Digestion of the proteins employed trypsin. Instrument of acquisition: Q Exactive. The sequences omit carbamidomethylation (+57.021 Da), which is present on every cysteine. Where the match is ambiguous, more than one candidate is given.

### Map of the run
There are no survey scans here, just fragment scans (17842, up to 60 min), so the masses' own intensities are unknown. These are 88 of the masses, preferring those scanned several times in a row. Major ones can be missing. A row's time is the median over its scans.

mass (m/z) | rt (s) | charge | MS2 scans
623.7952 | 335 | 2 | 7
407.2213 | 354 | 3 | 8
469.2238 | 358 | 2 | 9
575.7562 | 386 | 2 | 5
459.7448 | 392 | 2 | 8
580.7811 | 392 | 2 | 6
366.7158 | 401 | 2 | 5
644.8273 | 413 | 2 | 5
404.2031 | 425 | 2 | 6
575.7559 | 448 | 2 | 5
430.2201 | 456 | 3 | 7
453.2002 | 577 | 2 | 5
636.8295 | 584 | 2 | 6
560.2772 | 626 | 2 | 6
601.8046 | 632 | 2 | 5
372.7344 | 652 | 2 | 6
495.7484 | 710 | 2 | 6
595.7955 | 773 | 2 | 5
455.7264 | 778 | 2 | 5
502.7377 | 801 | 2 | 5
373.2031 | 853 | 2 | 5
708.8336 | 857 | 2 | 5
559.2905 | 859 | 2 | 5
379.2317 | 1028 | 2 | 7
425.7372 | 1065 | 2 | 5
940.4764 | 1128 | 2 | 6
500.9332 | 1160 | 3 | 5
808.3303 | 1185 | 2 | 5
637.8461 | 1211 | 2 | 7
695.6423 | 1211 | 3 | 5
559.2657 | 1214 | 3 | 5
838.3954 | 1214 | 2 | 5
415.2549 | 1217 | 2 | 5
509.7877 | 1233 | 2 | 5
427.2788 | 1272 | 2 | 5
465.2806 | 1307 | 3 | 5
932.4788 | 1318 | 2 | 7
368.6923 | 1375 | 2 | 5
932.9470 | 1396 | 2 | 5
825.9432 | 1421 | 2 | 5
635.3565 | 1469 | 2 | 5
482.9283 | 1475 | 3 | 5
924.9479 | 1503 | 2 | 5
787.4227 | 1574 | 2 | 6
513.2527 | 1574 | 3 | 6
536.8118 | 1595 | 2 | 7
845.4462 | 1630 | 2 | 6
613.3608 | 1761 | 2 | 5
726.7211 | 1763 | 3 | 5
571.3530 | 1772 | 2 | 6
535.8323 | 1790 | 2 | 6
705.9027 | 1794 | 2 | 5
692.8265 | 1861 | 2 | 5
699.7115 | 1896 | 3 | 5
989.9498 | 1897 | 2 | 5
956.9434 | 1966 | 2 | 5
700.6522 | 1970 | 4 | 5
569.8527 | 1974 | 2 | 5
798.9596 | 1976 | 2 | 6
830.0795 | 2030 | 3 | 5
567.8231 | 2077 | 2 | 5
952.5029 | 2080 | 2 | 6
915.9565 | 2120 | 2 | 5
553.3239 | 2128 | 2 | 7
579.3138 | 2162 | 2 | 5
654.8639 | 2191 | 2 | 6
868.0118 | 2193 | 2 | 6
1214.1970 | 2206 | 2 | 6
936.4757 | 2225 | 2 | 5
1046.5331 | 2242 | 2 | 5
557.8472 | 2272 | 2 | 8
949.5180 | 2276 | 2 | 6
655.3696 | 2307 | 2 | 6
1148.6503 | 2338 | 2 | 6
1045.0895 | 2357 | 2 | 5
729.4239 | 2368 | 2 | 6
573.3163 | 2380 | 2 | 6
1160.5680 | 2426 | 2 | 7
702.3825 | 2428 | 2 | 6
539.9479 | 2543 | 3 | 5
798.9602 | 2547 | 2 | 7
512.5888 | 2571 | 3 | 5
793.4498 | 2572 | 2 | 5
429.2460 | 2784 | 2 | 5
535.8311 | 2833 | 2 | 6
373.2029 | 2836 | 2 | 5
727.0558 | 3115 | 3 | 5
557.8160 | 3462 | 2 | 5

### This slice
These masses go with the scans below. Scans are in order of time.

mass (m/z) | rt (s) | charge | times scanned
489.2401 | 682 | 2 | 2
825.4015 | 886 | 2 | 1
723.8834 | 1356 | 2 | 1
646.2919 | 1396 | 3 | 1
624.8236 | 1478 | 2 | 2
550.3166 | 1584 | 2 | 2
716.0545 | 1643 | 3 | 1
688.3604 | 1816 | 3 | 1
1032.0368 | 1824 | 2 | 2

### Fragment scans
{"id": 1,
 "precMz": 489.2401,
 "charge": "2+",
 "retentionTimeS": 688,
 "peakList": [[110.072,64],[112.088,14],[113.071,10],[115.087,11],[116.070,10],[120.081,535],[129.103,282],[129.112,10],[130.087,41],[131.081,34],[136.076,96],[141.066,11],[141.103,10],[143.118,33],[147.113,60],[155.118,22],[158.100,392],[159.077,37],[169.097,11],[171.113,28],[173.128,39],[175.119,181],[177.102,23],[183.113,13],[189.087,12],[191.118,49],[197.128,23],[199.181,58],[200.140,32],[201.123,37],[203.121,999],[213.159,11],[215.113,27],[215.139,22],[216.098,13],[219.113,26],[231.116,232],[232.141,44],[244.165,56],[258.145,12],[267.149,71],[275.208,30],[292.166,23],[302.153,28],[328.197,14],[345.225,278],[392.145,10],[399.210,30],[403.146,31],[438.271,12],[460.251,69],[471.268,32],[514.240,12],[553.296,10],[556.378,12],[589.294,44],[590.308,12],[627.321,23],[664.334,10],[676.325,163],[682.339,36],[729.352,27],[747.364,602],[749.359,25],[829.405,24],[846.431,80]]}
Fragment annotation: imm(R-NH3) = 112.088; imm(R) = 129.112; AS-CO internal = 131.081; AS-H2O internal = 141.066; VA-CO internal = 143.118; AS internal = 159.077; VA internal = 171.113; y1 = 175.119; a2 = 203.121; y2-NH3 = 215.113; b2 = 231.116; y2 = 232.141; VAS internal = 258.145; b3 = 302.153; y3-NH3 = 328.197; y3 = 345.225; ASED internal = 403.146; y4 = 460.251; y5 = 589.294; y6 = 676.325; y7-H2O = 729.352; y7 = 747.364; y8-NH3 = 829.405; y8 = 846.431
First choice: MVASEDIGR - 99%

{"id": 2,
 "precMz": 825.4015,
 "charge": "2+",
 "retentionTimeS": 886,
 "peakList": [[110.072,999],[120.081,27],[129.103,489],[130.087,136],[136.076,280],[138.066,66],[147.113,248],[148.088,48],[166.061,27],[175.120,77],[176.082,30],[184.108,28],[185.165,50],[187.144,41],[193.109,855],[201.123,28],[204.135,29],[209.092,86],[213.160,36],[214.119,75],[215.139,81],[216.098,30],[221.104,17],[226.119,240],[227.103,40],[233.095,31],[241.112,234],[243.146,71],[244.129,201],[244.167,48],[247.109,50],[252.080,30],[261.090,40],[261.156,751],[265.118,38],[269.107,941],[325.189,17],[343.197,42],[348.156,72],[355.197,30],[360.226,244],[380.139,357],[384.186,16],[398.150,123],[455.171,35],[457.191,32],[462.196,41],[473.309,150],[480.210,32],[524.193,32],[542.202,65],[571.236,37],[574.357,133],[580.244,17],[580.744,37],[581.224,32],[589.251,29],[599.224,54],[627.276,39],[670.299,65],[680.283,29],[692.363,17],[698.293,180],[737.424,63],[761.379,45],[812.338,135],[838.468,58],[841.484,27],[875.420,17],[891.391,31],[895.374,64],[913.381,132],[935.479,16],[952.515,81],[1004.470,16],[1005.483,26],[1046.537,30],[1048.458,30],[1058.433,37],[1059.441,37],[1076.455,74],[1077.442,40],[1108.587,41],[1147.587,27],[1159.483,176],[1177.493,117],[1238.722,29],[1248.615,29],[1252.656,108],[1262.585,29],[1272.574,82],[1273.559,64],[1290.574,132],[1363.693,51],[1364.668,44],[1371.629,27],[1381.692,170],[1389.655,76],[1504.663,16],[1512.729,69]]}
Fragment annotation: imm(H) = 110.072; y1-H2O = 129.103; y1-NH3 = 130.087; imm(Y) = 136.076; y1 = 147.113; LV-CO internal = 185.165; TL-CO internal = 187.144; LV internal = 213.160; VN internal = 214.119; TL internal = 215.139; NT internal = 216.098; ME-CO internal = 233.095; a2 = 241.112; y2-H2O = 243.146; y2-NH3 = 244.129; TY-H2O internal = 247.109; ME internal = 261.090; y2 = 261.156; TY internal = 265.118; b2 = 269.107; y3-NH3 = 343.197; y3 = 360.226; b3-H2O = 380.139; b3 = 398.150; b4 = 455.171; b9++ = 457.191; y4 = 473.309; NTYT internal = 480.210; b5-H2O = 524.193; b5 = 542.202; y5 = 574.357; b11-H2O++ = 580.244; b11-NH3++ = 580.744; b11++ = 589.251; b6 = 599.224; a7 = 670.299; b7-H2O = 680.283; b7 = 698.293; y6 = 737.424; b8 = 812.338; y7 = 838.468; b9-H2O = 895.374; b9 = 913.381; y8-NH3 = 935.479; y8 = 952.515; a10 = 1048.458; b10-H2O = 1058.433; b10-H2O M+1 = 1059.441; b10 = 1076.455; y10 = 1108.587; b11-H2O = 1159.483; b11 = 1177.493; y12 = 1252.656; a12 = 1262.585; b12-H2O = 1272.574; b12-NH3 = 1273.559; b12 = 1290.574; y13-H2O = 1363.693; y13-NH3 = 1364.668; b13-H2O = 1371.629; y13 = 1381.692; b13 = 1389.655; y14 = 1512.729
First choice: HMEGSGVNTYTLVNK - 99%

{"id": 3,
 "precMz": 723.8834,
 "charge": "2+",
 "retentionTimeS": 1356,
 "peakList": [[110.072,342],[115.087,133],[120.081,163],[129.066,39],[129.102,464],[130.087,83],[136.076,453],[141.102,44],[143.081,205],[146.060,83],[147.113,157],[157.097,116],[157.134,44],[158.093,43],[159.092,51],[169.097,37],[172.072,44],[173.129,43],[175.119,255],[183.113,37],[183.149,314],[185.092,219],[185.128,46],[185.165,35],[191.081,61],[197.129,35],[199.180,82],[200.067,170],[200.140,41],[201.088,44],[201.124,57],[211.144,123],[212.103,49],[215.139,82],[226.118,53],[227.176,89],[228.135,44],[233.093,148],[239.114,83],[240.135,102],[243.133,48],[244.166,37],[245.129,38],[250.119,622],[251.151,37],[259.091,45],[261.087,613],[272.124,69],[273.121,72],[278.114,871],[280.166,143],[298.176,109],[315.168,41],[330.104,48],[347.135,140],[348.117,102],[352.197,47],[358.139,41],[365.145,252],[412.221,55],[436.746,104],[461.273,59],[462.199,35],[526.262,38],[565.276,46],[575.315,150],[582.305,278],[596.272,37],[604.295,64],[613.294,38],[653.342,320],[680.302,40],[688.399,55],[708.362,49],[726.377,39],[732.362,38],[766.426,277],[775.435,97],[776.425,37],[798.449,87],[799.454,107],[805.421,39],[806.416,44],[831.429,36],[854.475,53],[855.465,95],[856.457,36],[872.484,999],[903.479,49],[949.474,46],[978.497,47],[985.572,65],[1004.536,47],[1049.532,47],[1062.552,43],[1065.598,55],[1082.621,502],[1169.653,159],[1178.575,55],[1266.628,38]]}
Fragment annotation: y1-H2O = 129.102; y1-NH3 = 130.087; imm(Y) = 136.076; y1 = 147.113; SP-CO internal = 157.097; SI-CO internal = 173.129; SI-H2O internal = 183.113; PL-CO internal = 183.149; SP internal = 185.092; IN-CO internal = 200.140; SI internal = 201.124; PL internal = 211.144; IN internal = 228.135; a2 = 250.119; b2-NH3 = 261.087; b2 = 278.114; SPL-H2O internal = 280.166; SPL internal = 298.176; SIN internal = 315.168; b3-H2O = 347.135; b3-NH3 = 348.117; b3 = 365.145; PSIN internal = 412.221; y8++ = 436.746; y4 = 461.273; b4 = 462.199; PSINN internal = 526.262; y5 = 575.315; PSINNS internal = 613.294; y6 = 688.399; y7 = 775.435; y8-H2O = 854.475; y8-NH3 = 855.465; y8 = 872.484; y9 = 985.572; y10-NH3 = 1065.598; y10 = 1082.621; y11 = 1169.653
First choice: NYSPLPSINNSIK - 99%

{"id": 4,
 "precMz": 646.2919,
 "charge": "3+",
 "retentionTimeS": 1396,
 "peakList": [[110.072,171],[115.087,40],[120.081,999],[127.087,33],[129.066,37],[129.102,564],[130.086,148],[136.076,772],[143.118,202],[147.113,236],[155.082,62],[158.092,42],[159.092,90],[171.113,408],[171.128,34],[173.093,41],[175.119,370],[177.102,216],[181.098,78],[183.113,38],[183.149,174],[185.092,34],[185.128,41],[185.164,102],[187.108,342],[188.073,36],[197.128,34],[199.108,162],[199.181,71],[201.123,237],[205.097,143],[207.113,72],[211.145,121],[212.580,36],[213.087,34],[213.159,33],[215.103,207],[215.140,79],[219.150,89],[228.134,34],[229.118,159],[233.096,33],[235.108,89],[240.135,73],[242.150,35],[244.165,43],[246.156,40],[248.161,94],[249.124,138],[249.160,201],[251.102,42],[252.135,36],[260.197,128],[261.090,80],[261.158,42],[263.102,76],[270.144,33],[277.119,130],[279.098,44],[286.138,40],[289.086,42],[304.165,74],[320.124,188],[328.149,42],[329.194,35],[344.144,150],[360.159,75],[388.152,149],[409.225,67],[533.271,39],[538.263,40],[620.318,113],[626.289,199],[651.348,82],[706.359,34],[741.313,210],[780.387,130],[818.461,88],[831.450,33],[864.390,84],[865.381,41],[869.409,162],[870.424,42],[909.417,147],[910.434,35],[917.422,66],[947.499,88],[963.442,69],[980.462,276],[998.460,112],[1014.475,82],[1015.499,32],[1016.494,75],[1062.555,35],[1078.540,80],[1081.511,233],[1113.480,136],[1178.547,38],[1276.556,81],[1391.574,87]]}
Fragment annotation: imm(F) = 120.081; imm(Y) = 136.076; a2 = 143.118; y1-NH3 = 158.092; b2 = 171.113; y1 = 175.119; GFD internal = 320.124; DLD internal = 344.144; y5 = 626.289; y6 = 741.313; y7 = 869.409; y8 = 998.460; y9 = 1113.480; b10-H2O = 1178.547; y10 = 1276.556; y11 = 1391.574
First choice: IGFDLDYDEKDSSYNR - 95%

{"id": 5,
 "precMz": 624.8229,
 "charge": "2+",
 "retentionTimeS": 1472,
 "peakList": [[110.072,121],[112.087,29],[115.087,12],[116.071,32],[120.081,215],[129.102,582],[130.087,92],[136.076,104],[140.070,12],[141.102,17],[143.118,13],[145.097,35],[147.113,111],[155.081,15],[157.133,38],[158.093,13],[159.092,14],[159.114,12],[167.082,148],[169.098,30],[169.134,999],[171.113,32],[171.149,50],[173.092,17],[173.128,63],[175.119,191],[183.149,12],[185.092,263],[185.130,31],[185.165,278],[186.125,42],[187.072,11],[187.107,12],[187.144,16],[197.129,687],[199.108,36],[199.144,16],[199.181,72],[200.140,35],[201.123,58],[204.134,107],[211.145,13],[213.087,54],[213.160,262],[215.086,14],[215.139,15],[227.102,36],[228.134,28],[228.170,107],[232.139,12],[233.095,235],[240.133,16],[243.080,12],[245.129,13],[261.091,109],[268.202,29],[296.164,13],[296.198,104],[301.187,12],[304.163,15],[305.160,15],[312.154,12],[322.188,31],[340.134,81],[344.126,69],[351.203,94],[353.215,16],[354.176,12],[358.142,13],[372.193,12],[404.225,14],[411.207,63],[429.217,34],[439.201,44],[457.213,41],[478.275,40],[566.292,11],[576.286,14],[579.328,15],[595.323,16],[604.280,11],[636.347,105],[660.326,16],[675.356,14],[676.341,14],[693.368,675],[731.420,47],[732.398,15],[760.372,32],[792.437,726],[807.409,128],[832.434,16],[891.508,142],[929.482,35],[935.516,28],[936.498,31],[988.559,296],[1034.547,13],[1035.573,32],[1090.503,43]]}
Fragment annotation: imm(R-NH3) = 112.087; imm(F) = 120.081; y1-NH3 = 158.093; y1 = 175.119; a2 = 233.095; b2-H2O = 243.080; b2 = 261.091; PVV internal = 296.198; y2-NH3 = 305.160; y2 = 322.188; b3-H2O = 340.134; b3 = 358.142; a4 = 429.217; b4-H2O = 439.201; b4 = 457.213; y5 = 579.328; y6 = 636.347; y7-H2O = 675.356; y7-NH3 = 676.341; y7 = 693.368; y8 = 792.437; y9 = 891.508; y10 = 988.559
First choice: EMPVVGGSGIFR - 99%

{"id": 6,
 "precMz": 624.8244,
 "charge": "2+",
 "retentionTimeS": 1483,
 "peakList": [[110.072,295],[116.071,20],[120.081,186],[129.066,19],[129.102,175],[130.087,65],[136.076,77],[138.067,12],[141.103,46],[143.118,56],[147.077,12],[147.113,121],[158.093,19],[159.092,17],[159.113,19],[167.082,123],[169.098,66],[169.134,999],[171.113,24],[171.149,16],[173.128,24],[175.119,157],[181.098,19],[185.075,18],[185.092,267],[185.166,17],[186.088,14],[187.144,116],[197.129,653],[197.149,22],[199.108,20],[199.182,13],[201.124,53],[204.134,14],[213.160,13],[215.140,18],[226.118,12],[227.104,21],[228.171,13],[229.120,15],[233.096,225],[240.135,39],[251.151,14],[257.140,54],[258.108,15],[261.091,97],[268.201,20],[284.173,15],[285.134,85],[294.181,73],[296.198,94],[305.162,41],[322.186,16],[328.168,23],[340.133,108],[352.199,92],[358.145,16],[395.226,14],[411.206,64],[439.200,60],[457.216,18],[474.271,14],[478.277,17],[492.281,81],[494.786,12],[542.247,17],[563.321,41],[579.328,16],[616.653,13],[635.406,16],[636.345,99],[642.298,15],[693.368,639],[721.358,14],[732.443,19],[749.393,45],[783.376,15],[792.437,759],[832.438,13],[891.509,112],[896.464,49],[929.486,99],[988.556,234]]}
Same precursor as scan 5 and at about the same time. Shared peaks include scan 5's y1, y2, y5, y6, y7, y8, y9 and y10.
Fragment annotation: imm(F) = 120.081; y1-NH3 = 158.093; y1 = 175.119; a2 = 233.096; b2 = 261.091; PVV internal = 296.198; y2-NH3 = 305.162; y2 = 322.186; MPV internal = 328.168; b3-H2O = 340.133; b3 = 358.145; b4-H2O = 439.200; b4 = 457.216; y10++ = 494.786; y5 = 579.328; y6 = 636.345; y7 = 693.368; y8 = 792.437; y9 = 891.509; y10 = 988.556
First choice: EMPVVGGSGIFR - 99%

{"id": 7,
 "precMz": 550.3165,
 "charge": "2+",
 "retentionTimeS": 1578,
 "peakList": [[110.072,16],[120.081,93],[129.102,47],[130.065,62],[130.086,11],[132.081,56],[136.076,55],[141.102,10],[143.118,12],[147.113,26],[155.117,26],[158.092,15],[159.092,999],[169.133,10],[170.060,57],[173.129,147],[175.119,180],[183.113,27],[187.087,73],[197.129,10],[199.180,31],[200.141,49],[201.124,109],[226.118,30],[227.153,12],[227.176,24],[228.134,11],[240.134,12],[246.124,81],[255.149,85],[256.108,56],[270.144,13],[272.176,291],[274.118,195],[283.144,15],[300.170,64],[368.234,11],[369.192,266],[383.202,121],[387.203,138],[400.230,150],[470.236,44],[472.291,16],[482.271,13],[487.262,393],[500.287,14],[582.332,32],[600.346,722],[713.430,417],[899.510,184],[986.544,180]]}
Fragment annotation: y1-NH3 = 158.092; imm(W) = 159.092; a2 = 173.129; y1 = 175.119; b2-H2O = 183.113; IL-CO internal = 199.180; b2 = 201.124; PQ internal = 226.118; IL internal = 227.176; SW-CO internal = 246.124; SW-H2O internal = 256.108; WI-CO internal = 272.176; SW internal = 274.118; WI internal = 300.170; b3-H2O = 369.192; y3-NH3 = 383.202; b3 = 387.203; y3 = 400.230; y4-NH3 = 470.236; a4 = 472.291; y4 = 487.262; b4 = 500.287; y5-H2O = 582.332; y5 = 600.346; y6 = 713.430; y7 = 899.510; y8 = 986.544
First choice: ISWILSPQR - 98%

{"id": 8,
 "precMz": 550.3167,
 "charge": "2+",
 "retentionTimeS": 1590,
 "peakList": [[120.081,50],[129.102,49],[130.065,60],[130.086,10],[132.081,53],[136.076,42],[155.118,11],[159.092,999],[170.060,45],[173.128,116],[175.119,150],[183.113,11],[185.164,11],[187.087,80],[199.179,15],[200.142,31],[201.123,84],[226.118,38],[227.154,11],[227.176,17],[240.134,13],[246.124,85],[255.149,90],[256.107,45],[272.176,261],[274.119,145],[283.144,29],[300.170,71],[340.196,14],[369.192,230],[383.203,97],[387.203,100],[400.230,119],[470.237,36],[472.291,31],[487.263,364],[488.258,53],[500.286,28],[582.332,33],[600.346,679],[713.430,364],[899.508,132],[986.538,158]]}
The same precursor as scan 7 and at about the same time. Shared peaks include scan 7's b4, y1, y3, y4, y5, y6, y7 and y8.
Fragment annotation: imm(W) = 159.092; a2 = 173.128; y1 = 175.119; b2-H2O = 183.113; IL-CO internal = 199.179; b2 = 201.123; PQ internal = 226.118; IL internal = 227.176; SW-CO internal = 246.124; SW-H2O internal = 256.107; WI-CO internal = 272.176; SW internal = 274.119; WI internal = 300.170; b3-H2O = 369.192; y3-NH3 = 383.203; b3 = 387.203; y3 = 400.230; y4-NH3 = 470.237; a4 = 472.291; y4 = 487.263; b4 = 500.286; y5-H2O = 582.332; y5 = 600.346; y6 = 713.430; y7 = 899.508; y8 = 986.538
First choice: ISWILSPQR - 98%

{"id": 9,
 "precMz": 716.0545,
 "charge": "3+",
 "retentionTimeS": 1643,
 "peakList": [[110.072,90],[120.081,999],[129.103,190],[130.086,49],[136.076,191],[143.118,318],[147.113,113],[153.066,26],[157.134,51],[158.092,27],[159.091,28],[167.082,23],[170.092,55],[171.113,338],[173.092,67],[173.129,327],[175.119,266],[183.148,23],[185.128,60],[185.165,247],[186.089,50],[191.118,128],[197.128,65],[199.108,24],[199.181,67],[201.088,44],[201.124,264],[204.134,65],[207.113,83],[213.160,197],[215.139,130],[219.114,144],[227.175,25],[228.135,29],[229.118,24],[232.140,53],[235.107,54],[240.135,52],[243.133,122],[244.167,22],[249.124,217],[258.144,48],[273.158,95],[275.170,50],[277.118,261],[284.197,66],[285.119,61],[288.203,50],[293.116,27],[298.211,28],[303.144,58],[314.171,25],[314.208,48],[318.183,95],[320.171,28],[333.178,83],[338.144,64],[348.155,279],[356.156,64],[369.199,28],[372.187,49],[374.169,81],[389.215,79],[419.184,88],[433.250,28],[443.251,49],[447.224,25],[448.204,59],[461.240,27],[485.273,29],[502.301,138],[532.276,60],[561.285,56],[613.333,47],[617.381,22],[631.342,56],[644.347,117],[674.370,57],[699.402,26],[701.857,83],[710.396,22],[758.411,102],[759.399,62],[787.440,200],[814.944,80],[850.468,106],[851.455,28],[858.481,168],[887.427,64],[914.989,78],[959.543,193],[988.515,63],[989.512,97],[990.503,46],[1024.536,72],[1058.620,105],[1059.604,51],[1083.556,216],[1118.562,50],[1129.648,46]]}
Fragment annotation: imm(F) = 120.081; imm(Y) = 136.076; a2 = 143.118; y1-NH3 = 158.092; b2 = 171.113; y1 = 175.119; y2 = 288.203; ALL internal = 298.211; EAL internal = 314.171; b3 = 318.183; AFE internal = 348.155; b4 = 447.224; FEAL internal = 461.240; b6-H2O = 613.333; b6 = 631.342; y6 = 644.347; y12++ = 701.857; y13++ = 758.411; y14++ = 814.944; y15++ = 850.468; y8 = 887.427; y16++ = 914.989; y17++ = 988.515; y10 = 1083.556
First choice: VAFEALLYRPVNEGNGQLR - 99%
Probable second peptide in the scan: TVLEMAGVENALGK, charge 2, m/z 716.38; its peaks: y1 = 147.113; b2 = 201.124; y2 = 204.134; b3 = 314.208; b4 = 443.251; y5 = 502.301; y10 = 989.512

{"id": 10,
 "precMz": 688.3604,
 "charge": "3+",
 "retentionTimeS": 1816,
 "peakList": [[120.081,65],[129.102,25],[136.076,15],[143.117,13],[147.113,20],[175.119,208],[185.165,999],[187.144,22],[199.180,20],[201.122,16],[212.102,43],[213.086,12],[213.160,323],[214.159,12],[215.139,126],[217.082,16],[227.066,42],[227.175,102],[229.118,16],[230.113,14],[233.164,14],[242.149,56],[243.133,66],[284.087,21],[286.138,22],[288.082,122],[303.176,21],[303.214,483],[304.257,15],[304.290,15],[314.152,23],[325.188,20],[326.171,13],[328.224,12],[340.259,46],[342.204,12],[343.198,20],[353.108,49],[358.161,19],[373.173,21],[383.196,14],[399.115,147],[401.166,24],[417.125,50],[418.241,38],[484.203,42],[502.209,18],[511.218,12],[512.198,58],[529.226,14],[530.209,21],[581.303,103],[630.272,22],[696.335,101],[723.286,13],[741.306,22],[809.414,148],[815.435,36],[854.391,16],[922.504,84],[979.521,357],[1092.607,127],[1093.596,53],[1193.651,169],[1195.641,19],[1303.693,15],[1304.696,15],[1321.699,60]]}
Fragment annotation: imm(Y) = 136.076; y1 = 175.119; a2 = 185.165; TL-CO internal = 187.144; II-CO internal = 199.180; DL-CO internal = 201.122; QT-H2O internal = 212.102; b2 = 213.160; TL internal = 215.139; II internal = 227.175; DL internal = 229.118; QT internal = 230.113; LQ internal = 242.149; LE internal = 243.133; GDL internal = 286.138; DGD internal = 288.082; y2 = 303.214; LQT-H2O internal = 325.188; b3 = 342.204; LQT internal = 343.198; LED internal = 358.161; DGDL internal = 401.166; EDGD internal = 417.125; y3 = 418.241; y4 = 581.303; y5 = 696.335; y6 = 809.414; y7 = 922.504; y8 = 979.521; y9 = 1092.607; y10 = 1193.651; y11-H2O = 1303.693; y11-NH3 = 1304.696; y11 = 1321.699
First choice: VLEDGDLQTLGIIDYDKR - 99%

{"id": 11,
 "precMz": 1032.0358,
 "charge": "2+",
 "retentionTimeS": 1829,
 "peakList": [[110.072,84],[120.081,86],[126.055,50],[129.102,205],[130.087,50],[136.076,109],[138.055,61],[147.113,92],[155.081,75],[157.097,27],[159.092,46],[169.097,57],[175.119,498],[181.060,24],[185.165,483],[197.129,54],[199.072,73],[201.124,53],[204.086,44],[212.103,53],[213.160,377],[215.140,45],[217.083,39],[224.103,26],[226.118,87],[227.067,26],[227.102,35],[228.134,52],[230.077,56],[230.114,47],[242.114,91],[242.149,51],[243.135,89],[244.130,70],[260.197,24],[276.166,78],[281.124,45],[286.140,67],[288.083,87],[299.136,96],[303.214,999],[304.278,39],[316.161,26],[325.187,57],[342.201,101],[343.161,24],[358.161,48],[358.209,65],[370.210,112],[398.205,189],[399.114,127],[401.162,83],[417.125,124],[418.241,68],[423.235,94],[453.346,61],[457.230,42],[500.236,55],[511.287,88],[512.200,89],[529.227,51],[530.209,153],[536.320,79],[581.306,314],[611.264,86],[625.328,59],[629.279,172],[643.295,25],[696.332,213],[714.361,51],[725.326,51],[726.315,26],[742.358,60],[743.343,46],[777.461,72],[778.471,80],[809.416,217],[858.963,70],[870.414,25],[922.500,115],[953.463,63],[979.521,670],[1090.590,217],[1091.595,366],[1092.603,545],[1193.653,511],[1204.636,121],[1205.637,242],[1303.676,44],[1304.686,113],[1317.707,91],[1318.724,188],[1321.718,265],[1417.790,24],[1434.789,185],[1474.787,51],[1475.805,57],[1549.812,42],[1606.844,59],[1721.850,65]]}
Same neutral mass as scan 10, at another charge and at about the same time. The peaks in common include scan 10's y4, y5, y6, y7, y8, y9, y10 and y11.
Fragment annotation: imm(Y) = 136.076; y1 = 175.119; a2 = 185.165; TL-H2O internal = 197.129; QT-H2O internal = 212.103; b2 = 213.160; TL internal = 215.140; QT internal = 230.114; LQ internal = 242.149; LE internal = 243.135; DK internal = 244.130; GDL internal = 286.140; DGD internal = 288.083; y2 = 303.214; b3 = 342.201; LED internal = 358.161; EDGD internal = 417.125; y3 = 418.241; b4 = 457.230; y4 = 581.306; b6-H2O = 611.264; b6 = 629.279; y5 = 696.332; b7 = 742.358; y6 = 809.416; b8 = 870.414; y7 = 922.500; b9-H2O = 953.463; y8 = 979.521; y9 = 1092.603; y10 = 1193.653; y11-NH3 = 1304.686; y11 = 1321.718; y12 = 1434.789; y13 = 1549.812; y14 = 1606.844
First choice: VLEDGDLQTLGIIDYDKR - 99%

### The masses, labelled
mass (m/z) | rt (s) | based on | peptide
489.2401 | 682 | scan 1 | MVASEDIGR
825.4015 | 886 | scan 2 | HMEGSGVNTYTLVNK
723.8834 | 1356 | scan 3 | NYSPLPSINNSIK
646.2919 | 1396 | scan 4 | IGFDLDYDEKDSSYNR
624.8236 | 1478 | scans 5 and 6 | EMPVVGGSGIFR
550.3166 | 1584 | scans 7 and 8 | ISWILSPQR
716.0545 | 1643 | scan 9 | VAFEALLYRPVNEGNGQLR
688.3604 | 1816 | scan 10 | VLEDGDLQTLGIIDYDKR
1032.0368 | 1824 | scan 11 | VLEDGDLQTLGIIDYDKR